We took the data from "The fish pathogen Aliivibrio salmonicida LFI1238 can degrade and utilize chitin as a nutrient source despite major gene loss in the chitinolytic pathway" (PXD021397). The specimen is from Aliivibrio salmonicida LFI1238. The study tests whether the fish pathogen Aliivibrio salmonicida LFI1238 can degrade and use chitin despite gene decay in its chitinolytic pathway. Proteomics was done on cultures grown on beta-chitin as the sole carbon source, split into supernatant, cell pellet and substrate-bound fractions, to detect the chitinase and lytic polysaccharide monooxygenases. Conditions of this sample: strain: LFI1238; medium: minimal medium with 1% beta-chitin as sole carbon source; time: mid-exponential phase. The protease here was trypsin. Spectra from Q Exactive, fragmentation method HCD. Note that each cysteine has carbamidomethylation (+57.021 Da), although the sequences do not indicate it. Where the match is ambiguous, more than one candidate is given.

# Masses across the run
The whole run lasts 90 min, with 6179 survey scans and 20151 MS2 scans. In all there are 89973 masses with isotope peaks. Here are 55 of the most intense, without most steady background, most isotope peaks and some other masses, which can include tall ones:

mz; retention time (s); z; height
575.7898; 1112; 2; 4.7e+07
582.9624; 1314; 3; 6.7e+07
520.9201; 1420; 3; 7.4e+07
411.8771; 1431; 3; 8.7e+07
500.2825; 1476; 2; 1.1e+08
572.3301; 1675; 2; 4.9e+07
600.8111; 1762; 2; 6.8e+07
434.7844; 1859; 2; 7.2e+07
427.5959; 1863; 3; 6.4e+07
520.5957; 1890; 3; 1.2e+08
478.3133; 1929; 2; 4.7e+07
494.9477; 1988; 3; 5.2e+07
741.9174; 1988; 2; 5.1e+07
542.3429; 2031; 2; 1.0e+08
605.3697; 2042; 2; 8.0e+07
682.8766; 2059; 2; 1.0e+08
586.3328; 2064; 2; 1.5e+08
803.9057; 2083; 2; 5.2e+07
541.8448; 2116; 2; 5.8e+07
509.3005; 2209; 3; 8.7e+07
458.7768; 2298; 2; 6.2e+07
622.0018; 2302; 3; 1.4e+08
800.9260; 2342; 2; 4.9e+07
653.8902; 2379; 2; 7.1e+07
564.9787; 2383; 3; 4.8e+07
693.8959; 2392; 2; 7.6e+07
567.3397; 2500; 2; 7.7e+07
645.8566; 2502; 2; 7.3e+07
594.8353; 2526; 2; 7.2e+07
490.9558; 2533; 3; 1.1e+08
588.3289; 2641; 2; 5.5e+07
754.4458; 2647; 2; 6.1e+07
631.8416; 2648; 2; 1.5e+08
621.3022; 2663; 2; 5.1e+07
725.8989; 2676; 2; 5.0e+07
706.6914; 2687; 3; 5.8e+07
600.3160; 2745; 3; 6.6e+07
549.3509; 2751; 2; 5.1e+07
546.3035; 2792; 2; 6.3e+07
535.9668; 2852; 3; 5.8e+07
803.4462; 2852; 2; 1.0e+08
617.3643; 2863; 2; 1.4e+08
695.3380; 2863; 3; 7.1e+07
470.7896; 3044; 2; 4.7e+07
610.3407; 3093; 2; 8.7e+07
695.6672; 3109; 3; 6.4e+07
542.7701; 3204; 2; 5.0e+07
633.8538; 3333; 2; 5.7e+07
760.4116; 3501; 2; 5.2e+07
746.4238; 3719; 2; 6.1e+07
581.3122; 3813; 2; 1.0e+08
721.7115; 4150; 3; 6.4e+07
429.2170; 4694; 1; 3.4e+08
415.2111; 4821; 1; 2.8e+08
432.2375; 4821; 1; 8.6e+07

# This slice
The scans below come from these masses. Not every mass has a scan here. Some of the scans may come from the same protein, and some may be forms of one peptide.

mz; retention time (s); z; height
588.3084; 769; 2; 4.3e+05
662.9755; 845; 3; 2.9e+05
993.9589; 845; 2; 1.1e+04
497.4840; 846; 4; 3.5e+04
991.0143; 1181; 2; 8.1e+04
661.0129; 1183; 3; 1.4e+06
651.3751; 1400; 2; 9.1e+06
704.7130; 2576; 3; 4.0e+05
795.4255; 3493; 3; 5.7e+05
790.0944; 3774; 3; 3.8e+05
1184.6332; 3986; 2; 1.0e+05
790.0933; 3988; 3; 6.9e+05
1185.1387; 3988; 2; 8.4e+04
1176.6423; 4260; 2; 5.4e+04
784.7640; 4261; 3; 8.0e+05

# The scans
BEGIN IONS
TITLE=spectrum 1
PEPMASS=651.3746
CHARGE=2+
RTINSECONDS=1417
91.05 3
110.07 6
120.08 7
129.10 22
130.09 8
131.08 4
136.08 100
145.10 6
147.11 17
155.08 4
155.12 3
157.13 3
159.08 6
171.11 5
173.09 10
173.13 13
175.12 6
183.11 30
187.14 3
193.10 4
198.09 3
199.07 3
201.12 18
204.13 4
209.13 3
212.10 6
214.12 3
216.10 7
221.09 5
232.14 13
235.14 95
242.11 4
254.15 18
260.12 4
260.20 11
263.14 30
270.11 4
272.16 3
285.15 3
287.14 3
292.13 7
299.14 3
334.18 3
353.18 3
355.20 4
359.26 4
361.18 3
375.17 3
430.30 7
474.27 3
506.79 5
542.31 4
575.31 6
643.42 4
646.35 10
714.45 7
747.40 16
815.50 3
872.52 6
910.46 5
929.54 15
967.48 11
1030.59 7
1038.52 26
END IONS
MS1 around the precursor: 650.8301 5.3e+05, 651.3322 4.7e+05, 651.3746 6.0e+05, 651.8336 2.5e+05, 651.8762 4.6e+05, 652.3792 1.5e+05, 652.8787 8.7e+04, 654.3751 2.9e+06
Peptide call: LSATGGTANVAVLK 99%
Protein: Enoyl-[acyl-carrier-protein] reductase [NADH] (fabV, B6EHQ2)
What each peak is:
m/z 129.10: y1-H2O
m/z 130.09: y1-NH3
m/z 147.11: y1
m/z 173.13: a2
m/z 183.11: b2-H2O
m/z 198.09: int TGG-H2O
m/z 201.12: b2
m/z 216.10: int TGG
m/z 242.11: int SAT-H2O
m/z 254.15: b3-H2O
m/z 260.12: int SAT
m/z 260.20: y2
m/z 272.16: b3
m/z 285.15: int ANV
m/z 287.14: int TAN
m/z 355.20: b4-H2O
m/z 359.26: y3
m/z 430.30: y4
m/z 506.79: y11-H2O(2+)
m/z 542.31: y12-H2O(2+)
m/z 643.42: y6
m/z 714.45: y7
m/z 815.50: y8
m/z 872.52: y9
m/z 929.54: y10
m/z 1030.59: y11
Probably co-isolated: YVAGYTATLEGR, 2+, precursor 650.83. Ions: y1 175.12, y2 232.14, b2 263.14, b3 334.18, y3 361.18, y4 474.27, y5 575.31, y6 646.35, y7 747.40, y8 910.46, y9 967.48, y10 1038.52

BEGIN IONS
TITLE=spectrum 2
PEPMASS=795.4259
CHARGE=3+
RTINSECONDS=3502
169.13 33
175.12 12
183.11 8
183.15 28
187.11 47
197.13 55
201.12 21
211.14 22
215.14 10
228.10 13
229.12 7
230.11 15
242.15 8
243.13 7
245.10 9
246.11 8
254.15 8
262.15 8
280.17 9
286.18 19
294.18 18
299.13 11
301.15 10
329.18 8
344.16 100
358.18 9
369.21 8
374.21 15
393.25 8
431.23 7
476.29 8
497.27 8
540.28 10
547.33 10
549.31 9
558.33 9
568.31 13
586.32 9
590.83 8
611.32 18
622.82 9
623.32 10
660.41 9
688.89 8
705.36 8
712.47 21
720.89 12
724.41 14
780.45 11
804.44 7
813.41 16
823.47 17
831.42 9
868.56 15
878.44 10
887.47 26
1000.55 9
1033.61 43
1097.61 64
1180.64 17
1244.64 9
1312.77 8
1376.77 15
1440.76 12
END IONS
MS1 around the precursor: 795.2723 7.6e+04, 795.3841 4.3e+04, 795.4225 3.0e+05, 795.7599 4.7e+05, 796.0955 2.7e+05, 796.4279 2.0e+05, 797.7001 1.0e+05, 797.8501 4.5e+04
Peptide call: SVVTQASSAIPVM(ox)PLYIAM(ox)VFK 99%
Protein: Enoyl-[acyl-carrier-protein] reductase [NADH] (fabV, B6EHQ2)
What each peak is:
m/z 187.11: b2
m/z 197.13: y3(2+)
m/z 228.10: int ASS-H2O
m/z 246.11: int ASS
m/z 286.18: b3
m/z 294.18: y2
m/z 301.15: int TQA
m/z 329.18: int VTQ
m/z 344.16: int PVM(ox)
m/z 358.18: int M(ox)PL
m/z 369.21: b4-H2O
m/z 374.21: int PLY
m/z 393.25: y3
m/z 431.23: int IAM(ox)V
m/z 476.29: y4-CH4SO
m/z 497.27: b5-H2O
m/z 540.28: y4
m/z 547.33: y5-CH4SO
m/z 549.31: y9(2+)
m/z 558.33: int PLYIA
m/z 568.31: b6-H2O
m/z 586.32: b6
m/z 590.83: y10-CH4SO(2+)
m/z 611.32: y5
m/z 622.82: y10(2+)
m/z 623.32: y10(2+) 13C
m/z 660.41: y6-CH4SO
m/z 688.89: y12-CH4SO(2+)
m/z 705.36: int PLYIAM(ox)
m/z 720.89: y12(2+)
m/z 724.41: y6
m/z 804.44: y14-NH3(2+)
m/z 813.41: b9-H2O
m/z 823.47: y7-CH4SO
m/z 831.42: b9
m/z 887.47: y7
m/z 1000.55: y8
m/z 1033.61: y9-CH4SO
m/z 1097.61: y9
m/z 1180.64: y10-CH4SO
m/z 1244.64: y10
m/z 1376.77: y12-CH4SO
m/z 1440.76: y12

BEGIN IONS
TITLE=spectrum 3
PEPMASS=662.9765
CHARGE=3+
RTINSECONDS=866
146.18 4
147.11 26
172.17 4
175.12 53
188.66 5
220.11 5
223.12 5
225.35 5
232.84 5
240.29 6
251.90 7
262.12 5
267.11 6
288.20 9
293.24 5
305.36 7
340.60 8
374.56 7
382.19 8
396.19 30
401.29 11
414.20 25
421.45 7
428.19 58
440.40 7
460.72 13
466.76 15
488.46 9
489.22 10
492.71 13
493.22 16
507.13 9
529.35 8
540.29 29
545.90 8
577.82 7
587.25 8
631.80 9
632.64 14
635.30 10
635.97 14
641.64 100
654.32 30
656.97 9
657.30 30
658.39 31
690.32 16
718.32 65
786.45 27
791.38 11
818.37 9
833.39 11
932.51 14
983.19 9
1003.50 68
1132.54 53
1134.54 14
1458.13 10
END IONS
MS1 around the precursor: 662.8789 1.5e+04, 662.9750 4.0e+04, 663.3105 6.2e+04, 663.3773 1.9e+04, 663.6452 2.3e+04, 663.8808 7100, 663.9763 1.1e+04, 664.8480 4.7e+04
Peptide call: M(ox)REEGVHEGCQEQILR 99%
Protein: Enoyl-[acyl-carrier-protein] reductase [NADH] (fabV, B6EHQ2)
What each peak is:
m/z 175.12: y1
m/z 267.11: int HE
m/z 288.20: y2
m/z 401.29: y3
m/z 428.19: b7(2+)
m/z 492.71: b8(2+)
m/z 493.22: b8(2+) 13C
m/z 529.35: y4
m/z 635.30: y10(2+)
m/z 641.64: precursor-CH4SO(3+)
m/z 654.32: b6-CH4SO
m/z 656.97: precursor-H2O(3+)
m/z 657.30: precursor-NH3(3+)
m/z 658.39: y5
m/z 690.32: a6
m/z 718.32: b6
m/z 786.45: y6
m/z 791.38: b7-CH4SO
m/z 833.39: y14-H2O(2+)
m/z 1003.50: y8
m/z 1132.54: y9

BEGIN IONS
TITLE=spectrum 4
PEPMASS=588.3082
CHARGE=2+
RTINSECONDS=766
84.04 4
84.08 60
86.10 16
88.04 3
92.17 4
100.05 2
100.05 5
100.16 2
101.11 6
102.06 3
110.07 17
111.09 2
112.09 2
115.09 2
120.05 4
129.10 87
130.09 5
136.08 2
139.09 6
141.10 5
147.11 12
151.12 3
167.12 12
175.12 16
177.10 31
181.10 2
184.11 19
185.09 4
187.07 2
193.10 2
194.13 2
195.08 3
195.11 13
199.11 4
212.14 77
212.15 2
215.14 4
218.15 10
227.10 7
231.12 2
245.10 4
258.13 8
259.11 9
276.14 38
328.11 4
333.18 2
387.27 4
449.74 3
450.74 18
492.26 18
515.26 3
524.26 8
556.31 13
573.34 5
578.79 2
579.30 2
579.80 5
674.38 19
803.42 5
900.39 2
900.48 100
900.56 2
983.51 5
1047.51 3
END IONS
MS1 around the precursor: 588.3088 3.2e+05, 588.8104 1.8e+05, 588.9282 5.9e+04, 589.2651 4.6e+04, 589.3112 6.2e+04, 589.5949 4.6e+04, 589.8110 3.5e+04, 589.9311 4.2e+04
Peptide call: KM(ox)PETGEVIR 99%
Protein: Enoyl-[acyl-carrier-protein] reductase [NADH] (fabV, B6EHQ2)
What each peak is:
m/z 84.04: imm E-H2O
m/z 84.08: imm K-NH3
m/z 86.10: imm L/I
m/z 101.11: a1
m/z 102.06: imm E
m/z 112.09: imm R-NH3
m/z 175.12: y1
m/z 212.14: b2-CH4SO
m/z 258.13: b2-H2O
m/z 259.11: b2-NH3
m/z 276.14: b2
m/z 387.27: y3
m/z 450.74: y8(2+)
m/z 492.26: y9-CH4SO(2+)
m/z 515.26: y9-H2O(2+)
m/z 524.26: y9(2+)
m/z 556.31: y5-NH3
m/z 573.34: y5
m/z 579.30: precursor-H2O(2+)
m/z 579.80: precursor-NH3(2+)
m/z 674.38: y6
m/z 803.42: y7
m/z 900.48: y8
m/z 983.51: y9-CH4SO
m/z 1047.51: y9

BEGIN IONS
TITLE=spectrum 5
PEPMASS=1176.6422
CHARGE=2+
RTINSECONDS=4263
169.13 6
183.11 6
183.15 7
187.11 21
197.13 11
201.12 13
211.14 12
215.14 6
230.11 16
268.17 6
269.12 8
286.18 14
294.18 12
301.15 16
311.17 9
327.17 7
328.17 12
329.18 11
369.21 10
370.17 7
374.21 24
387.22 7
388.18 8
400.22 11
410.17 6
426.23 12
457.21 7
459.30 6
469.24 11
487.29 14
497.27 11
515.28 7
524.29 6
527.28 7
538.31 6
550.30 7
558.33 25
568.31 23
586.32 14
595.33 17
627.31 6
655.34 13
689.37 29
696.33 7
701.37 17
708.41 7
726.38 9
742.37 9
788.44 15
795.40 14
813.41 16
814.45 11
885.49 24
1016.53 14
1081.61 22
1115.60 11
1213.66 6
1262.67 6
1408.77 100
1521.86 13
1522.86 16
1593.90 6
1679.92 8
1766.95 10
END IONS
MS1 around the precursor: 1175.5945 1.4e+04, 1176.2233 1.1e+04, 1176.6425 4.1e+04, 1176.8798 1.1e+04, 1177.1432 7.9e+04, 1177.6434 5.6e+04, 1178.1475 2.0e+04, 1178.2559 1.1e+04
Relative to scan 2, this peptide measures about 31.99 Da lighter. Recurring here: that scan's b2, b3, b6 and y2. Shifted by that mass: scan 2's y12 to 1408.77.
Peptide call: SVVTQASSAIPVMPLYIAMVFK 99%
Protein: Enoyl-[acyl-carrier-protein] reductase [NADH] (fabV, B6EHQ2)
What each peak is:
m/z 169.13: int PV-CO
m/z 183.11: int VT-H2O
m/z 183.15: int IP-CO
m/z 187.11: b2
m/z 197.13: int PV
m/z 201.12: int VT
m/z 211.14: int IP
m/z 230.11: int TQ
m/z 268.17: b3-H2O
m/z 286.18: b3
m/z 294.18: y2
m/z 301.15: int TQA
m/z 311.17: int VTQ-H2O
m/z 328.17: int PVM
m/z 329.18: int VTQ
m/z 369.21: b4-H2O
m/z 374.21: int PLY
m/z 387.22: b4
m/z 388.18: int TQAS
m/z 400.22: int VTQA
m/z 487.29: a5
m/z 497.27: b5-H2O
m/z 515.28: b5
m/z 524.29: y4
m/z 538.31: int PVMPL
m/z 558.33: int PLYIA
m/z 568.31: b6-H2O
m/z 586.32: b6
m/z 595.33: y5
m/z 655.34: b7-H2O
m/z 689.37: int PLYIAM
m/z 701.37: int PVMPLY
m/z 708.41: y6
m/z 742.37: b8-H2O
m/z 788.44: y14-NH3(2+)
m/z 813.41: b9-H2O
m/z 1081.61: y9
m/z 1408.77: y12
m/z 1521.86: y13
m/z 1522.86: y13 13C
m/z 1679.92: y15
m/z 1766.95: y16

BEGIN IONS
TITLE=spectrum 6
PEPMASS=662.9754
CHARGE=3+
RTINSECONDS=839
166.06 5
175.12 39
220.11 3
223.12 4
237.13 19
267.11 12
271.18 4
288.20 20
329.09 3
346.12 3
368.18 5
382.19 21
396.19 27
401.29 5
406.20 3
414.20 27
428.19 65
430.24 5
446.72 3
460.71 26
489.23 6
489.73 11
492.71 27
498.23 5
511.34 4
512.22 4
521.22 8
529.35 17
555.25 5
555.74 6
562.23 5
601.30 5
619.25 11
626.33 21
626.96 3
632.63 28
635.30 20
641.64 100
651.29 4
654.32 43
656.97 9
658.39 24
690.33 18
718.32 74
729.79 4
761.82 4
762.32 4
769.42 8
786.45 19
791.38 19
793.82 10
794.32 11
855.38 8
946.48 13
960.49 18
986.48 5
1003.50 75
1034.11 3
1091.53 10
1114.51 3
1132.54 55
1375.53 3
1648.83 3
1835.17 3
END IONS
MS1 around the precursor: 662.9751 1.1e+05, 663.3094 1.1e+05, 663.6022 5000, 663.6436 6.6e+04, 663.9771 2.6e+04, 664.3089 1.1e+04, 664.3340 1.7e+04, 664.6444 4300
Same precursor as scan 3 and at about the same time. Shared peaks include that scan's y2, y3, y4, y5, y6, y8, y9 and y10(2+).
Peptide call: M(ox)REEGVHEGCQEQILR 99%
Protein: Enoyl-[acyl-carrier-protein] reductase [NADH] (fabV, B6EHQ2)
What each peak is:
m/z 175.12: y1
m/z 237.13: int VH
m/z 267.11: int HE
m/z 271.18: y2-NH3
m/z 288.20: y2
m/z 346.12: int GCQ
m/z 401.29: y3
m/z 428.19: b7(2+)
m/z 492.71: b8(2+)
m/z 498.23: b4-CH4SO
m/z 512.22: b9-H2O(2+)
m/z 521.22: b9(2+)
m/z 529.35: y4
m/z 555.25: b5-CH4SO
m/z 562.23: b4
m/z 619.25: b5
m/z 635.30: y10(2+)
m/z 641.64: precursor-CH4SO(3+)
m/z 654.32: b6-CH4SO
m/z 656.97: precursor-H2O(3+)
m/z 658.39: y5
m/z 690.33: a6
m/z 718.32: b6
m/z 729.79: b12(2+)
m/z 769.42: y6-NH3
m/z 786.45: y6
m/z 791.38: b7-CH4SO
m/z 793.82: b13(2+)
m/z 794.32: b13(2+) 13C
m/z 855.38: b7
m/z 946.48: y7
m/z 986.48: y8-NH3
m/z 1003.50: y8
m/z 1132.54: y9

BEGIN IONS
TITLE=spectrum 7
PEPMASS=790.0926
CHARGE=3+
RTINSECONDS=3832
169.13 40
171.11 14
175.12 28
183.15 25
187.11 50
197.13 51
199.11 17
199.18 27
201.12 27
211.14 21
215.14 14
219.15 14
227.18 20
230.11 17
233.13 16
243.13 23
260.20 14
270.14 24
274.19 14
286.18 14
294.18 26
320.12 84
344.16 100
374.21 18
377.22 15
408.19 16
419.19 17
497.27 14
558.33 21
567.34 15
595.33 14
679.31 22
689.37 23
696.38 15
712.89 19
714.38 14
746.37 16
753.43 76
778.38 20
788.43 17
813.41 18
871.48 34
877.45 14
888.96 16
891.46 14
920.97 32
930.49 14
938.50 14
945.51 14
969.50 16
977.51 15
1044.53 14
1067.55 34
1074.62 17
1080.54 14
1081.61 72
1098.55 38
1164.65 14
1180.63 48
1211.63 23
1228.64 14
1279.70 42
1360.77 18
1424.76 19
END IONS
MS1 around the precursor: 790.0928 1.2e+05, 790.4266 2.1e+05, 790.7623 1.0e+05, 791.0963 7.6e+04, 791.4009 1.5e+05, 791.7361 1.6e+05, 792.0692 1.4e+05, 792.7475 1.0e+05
Against scan 2, the neutral mass is about 16.00 Da lighter. Recurring here: scan 2's b2, b3, y2 and y3(2+). Moved by the same mass: scan 2's y5 to 595.33, y7 to 871.48, y9 to 1081.61, y10 to 1228.64, y12 to 1424.76.
Peptide call: SVVTQASSAIPVM(ox)PLYIAMVFK 90%
Protein: Enoyl-[acyl-carrier-protein] reductase [NADH] (fabV, B6EHQ2)
What each peak is:
m/z 187.11: b2
m/z 197.13: y3(2+)
m/z 286.18: b3
m/z 294.18: y2
m/z 344.16: int PVM(ox)
m/z 374.21: int PLY
m/z 497.27: b5-H2O
m/z 558.33: int PLYIA
m/z 595.33: y5
m/z 689.37: int PLYIAM
m/z 712.89: y12(2+)
m/z 813.41: b9-H2O
m/z 871.48: y7
m/z 1081.61: y9
m/z 1164.65: y10-CH4SO
m/z 1211.63: y10-NH3
m/z 1228.64: y10
m/z 1360.77: y12-CH4SO
m/z 1424.76: y12

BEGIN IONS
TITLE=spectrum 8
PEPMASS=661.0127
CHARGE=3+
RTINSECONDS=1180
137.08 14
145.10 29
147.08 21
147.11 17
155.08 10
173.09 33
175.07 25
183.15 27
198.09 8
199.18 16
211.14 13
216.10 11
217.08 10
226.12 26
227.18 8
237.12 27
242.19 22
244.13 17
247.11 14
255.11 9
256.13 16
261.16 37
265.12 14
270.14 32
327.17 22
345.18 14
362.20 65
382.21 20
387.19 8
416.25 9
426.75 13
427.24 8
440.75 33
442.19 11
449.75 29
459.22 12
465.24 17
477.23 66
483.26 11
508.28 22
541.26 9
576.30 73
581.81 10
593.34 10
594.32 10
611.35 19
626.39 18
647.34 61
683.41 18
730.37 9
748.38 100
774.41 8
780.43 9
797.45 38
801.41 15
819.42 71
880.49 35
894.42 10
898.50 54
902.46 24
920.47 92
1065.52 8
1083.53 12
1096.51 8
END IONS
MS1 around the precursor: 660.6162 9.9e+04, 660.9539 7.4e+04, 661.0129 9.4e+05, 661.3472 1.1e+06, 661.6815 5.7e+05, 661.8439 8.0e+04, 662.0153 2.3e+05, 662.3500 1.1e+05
Peptide call: SSLKPIGNTYTATAVDTNK 99%
Protein: Enoyl-[acyl-carrier-protein] reductase [NADH] (fabV, B6EHQ2)
What each peak is:
m/z 147.08: a2
m/z 147.11: y1
m/z 173.09: y3-NH3(2+)
m/z 175.07: b2
m/z 183.15: int PI-CO
m/z 198.09: int NT-H2O
m/z 211.14: int PI
m/z 216.10: int NT
m/z 217.08: int DT
m/z 237.12: int TY-CO
m/z 242.19: int LK
m/z 244.13: y2-NH3
m/z 247.11: int TY-H2O
m/z 261.16: y2
m/z 265.12: int TY
m/z 270.14: b3-H2O
m/z 345.18: y3-NH3
m/z 362.20: y3
m/z 382.21: int PIGN
m/z 387.19: int TAVD
m/z 416.25: b4
m/z 440.75: b9-H2O(2+)
m/z 449.75: b9(2+)
m/z 459.22: y4-H2O
m/z 477.23: y4
m/z 483.26: int PIGNT
m/z 576.30: y5
m/z 581.81: b11(2+)
m/z 626.39: b6
m/z 647.34: y6
m/z 683.41: b7
m/z 730.37: y7-H2O
m/z 748.38: y7
m/z 780.43: b8-NH3
m/z 797.45: b8
m/z 801.41: y8-H2O
m/z 819.42: y8
m/z 880.49: b9-H2O
m/z 898.50: b9
m/z 902.46: y9-H2O
m/z 920.47: y9
m/z 1065.52: y10-H2O
m/z 1083.53: y10

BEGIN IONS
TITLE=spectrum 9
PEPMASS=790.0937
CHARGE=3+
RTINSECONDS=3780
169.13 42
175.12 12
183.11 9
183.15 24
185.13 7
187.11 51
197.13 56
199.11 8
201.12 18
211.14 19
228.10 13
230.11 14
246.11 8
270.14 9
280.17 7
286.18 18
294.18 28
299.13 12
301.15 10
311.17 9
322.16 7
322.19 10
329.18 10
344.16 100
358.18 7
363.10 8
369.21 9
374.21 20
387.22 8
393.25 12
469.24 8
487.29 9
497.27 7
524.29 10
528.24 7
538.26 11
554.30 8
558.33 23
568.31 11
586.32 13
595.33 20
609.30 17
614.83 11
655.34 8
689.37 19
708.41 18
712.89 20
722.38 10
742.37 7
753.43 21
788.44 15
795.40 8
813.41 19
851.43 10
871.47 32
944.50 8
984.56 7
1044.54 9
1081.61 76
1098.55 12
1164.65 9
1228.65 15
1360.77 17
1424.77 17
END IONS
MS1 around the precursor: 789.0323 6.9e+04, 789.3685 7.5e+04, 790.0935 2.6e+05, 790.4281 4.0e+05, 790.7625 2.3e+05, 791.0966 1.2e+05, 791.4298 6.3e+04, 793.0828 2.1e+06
The same precursor as scan 7. The peaks in common include that scan's y2, y3(2+), y5, y7, y9, y10, y12 and y12(2+).
Peptide call: SVVTQASSAIPVM(ox)PLYIAMVFK 99%
Protein: Enoyl-[acyl-carrier-protein] reductase [NADH] (fabV, B6EHQ2)
What each peak is:
m/z 183.11: int VT-H2O
m/z 183.15: int IP-CO
m/z 185.13: int AI
m/z 187.11: b2
m/z 197.13: y3(2+)
m/z 201.12: int VT
m/z 211.14: int IP
m/z 228.10: int ASS-H2O
m/z 230.11: int TQ
m/z 246.11: int ASS
m/z 286.18: b3
m/z 294.18: y2
m/z 301.15: int TQA
m/z 311.17: int VTQ-H2O
m/z 329.18: int VTQ
m/z 344.16: int PVM(ox)
m/z 358.18: int M(ox)PL
m/z 369.21: b4-H2O
m/z 374.21: int PLY
m/z 387.22: b4
m/z 393.25: y3
m/z 487.29: int PLYI
m/z 497.27: b5-H2O
m/z 524.29: y4
m/z 554.30: int PVM(ox)PL
m/z 558.33: a6
m/z 568.31: b6-H2O
m/z 586.32: b6
m/z 595.33: y5
m/z 614.83: y10(2+)
m/z 655.34: b7-H2O
m/z 689.37: int PLYIAM
m/z 708.41: y6
m/z 712.89: y12(2+)
m/z 742.37: b8-H2O
m/z 813.41: b9-H2O
m/z 871.47: y7
m/z 944.50: b10
m/z 984.56: y8
m/z 1081.61: y9
m/z 1164.65: y10-CH4SO
m/z 1228.65: y10
m/z 1360.77: y12-CH4SO
m/z 1424.77: y12

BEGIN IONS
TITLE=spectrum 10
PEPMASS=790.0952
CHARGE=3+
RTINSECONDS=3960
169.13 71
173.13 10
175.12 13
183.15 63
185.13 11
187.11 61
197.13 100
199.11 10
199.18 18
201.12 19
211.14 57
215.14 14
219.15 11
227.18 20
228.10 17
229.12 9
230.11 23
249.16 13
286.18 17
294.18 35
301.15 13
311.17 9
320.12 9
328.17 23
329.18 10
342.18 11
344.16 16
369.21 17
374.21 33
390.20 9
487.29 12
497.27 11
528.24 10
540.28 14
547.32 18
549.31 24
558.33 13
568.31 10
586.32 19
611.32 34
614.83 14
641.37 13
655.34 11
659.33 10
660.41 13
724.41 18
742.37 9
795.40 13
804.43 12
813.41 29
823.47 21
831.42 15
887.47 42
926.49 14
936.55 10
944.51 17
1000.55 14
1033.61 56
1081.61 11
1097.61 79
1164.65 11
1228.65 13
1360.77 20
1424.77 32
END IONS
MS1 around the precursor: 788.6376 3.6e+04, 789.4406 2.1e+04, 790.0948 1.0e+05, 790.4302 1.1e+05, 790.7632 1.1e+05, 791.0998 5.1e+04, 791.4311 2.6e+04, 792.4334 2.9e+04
The same precursor as scan 9, but 3 min later. A modification may sit on another residue here, which would move the fragments between the two sites. Recurring here: that scan's b3, b6, b10, y2, y3(2+), y10, y10(2+) and y12.
Peptide call: SVVTQASSAIPVMPLYIAM(ox)VFK 99%
Protein: Enoyl-[acyl-carrier-protein] reductase [NADH] (fabV, B6EHQ2)
What each peak is:
m/z 173.13: int VT-CO
m/z 183.15: int IP-CO
m/z 185.13: int AI
m/z 187.11: b2
m/z 197.13: y3(2+)
m/z 201.12: int VT
m/z 211.14: int IP
m/z 230.11: int TQ
m/z 286.18: b3
m/z 294.18: y2
m/z 301.15: int TQA
m/z 311.17: int VTQ-H2O
m/z 328.17: int PVM
m/z 329.18: int VTQ
m/z 342.18: int MPL
m/z 369.21: b4-H2O
m/z 374.21: int PLY
m/z 487.29: int PLYI
m/z 497.27: b5-H2O
m/z 540.28: y4
m/z 547.32: y5-CH4SO
m/z 549.31: y9(2+)
m/z 558.33: a6
m/z 568.31: b6-H2O
m/z 586.32: b6
m/z 611.32: y5
m/z 614.83: y10(2+)
m/z 655.34: b7-H2O
m/z 660.41: y6-CH4SO
m/z 724.41: y6
m/z 742.37: b8-H2O
m/z 813.41: b9-H2O
m/z 823.47: y7-CH4SO
m/z 831.42: b9
m/z 887.47: y7
m/z 926.49: b10-H2O
m/z 936.55: y8-CH4SO
m/z 944.51: b10
m/z 1000.55: y8
m/z 1033.61: y9-CH4SO
m/z 1097.61: y9
m/z 1164.65: y10-CH4SO
m/z 1228.65: y10
m/z 1360.77: y12-CH4SO
m/z 1424.77: y12

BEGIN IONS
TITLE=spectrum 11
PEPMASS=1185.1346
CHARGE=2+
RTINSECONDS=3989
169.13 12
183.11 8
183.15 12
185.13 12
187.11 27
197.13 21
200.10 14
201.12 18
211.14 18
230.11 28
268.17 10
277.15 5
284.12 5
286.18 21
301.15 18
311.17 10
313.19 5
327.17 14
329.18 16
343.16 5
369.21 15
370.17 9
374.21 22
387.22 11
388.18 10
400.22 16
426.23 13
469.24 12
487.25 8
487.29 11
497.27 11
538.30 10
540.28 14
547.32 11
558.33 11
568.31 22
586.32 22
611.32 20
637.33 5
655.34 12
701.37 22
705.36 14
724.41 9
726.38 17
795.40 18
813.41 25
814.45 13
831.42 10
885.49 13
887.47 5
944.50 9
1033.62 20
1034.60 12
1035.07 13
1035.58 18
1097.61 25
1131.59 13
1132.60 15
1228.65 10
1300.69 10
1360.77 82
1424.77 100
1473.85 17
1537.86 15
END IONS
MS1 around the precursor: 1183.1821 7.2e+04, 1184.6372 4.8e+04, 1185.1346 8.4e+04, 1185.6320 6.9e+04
Peptide call: SVVTQASSAIPVMPLYIAM(ox)VFK at M+1 99%
Protein: Enoyl-[acyl-carrier-protein] reductase [NADH] (fabV, B6EHQ2)
What each peak is:
m/z 187.11: b2
m/z 268.17: b3-H2O
m/z 277.15: y2-NH3
m/z 286.18: b3
m/z 301.15: int TQA
m/z 311.17: int VTQ-H2O
m/z 329.18: int VTQ
m/z 369.21: b4-H2O
m/z 374.21: int PLY
m/z 387.22: b4
m/z 388.18: int TQAS
m/z 400.22: int VTQA
m/z 487.29: int PLYI
m/z 497.27: b5-H2O
m/z 538.30: int PVMPL
m/z 540.28: y4
m/z 547.32: y5-CH4SO
m/z 558.33: a6
m/z 568.31: b6-H2O
m/z 586.32: b6
m/z 611.32: y5
m/z 655.34: b7-H2O
m/z 701.37: int PVMPLY
m/z 705.36: int PLYIAM(ox)
m/z 724.41: y6
m/z 813.41: b9-H2O
m/z 831.42: b9
m/z 887.47: y7
m/z 944.50: b10
m/z 1097.61: y9
m/z 1132.60: y21-NH3(2+)
m/z 1228.65: y10
m/z 1360.77: y12-CH4SO
m/z 1424.77: y12
m/z 1473.85: y13-CH4SO
m/z 1537.86: y13

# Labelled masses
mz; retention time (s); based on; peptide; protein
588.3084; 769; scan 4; KM(ox)PETGEVIR; fabV
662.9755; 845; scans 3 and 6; M(ox)REEGVHEGCQEQILR; fabV
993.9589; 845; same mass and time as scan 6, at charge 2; M(ox)REEGVHEGCQEQILR; fabV
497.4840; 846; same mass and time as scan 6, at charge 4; M(ox)REEGVHEGCQEQILR; fabV
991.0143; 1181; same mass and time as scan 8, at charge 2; SSLKPIGNTYTATAVDTNK; fabV
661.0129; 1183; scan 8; SSLKPIGNTYTATAVDTNK; fabV
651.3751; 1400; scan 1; LSATGGTANVAVLK; fabV
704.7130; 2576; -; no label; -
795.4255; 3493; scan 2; SVVTQASSAIPVM(ox)PLYIAM(ox)VFK; fabV
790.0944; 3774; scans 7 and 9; SVVTQASSAIPVM(ox)PLYIAMVFK; fabV
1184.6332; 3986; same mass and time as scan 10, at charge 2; SVVTQASSAIPVMPLYIAM(ox)VFK; fabV
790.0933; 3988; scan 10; SVVTQASSAIPVMPLYIAM(ox)VFK; fabV
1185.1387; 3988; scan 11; SVVTQASSAIPVMPLYIAM(ox)VFK at M+1; fabV
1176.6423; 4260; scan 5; SVVTQASSAIPVMPLYIAMVFK; fabV
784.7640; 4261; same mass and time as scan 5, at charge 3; SVVTQASSAIPVMPLYIAMVFK; fabV

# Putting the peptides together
- Scans 1, 2, 3, 4, 5, 6, 7, 8, 9, 10 and 11: 5 peptides of Enoyl-[acyl-carrier-protein] reductase [NADH] (fabV, B6EHQ2). These scans cover residues 145-173, 258-293 and 295-310 of its 400 residues.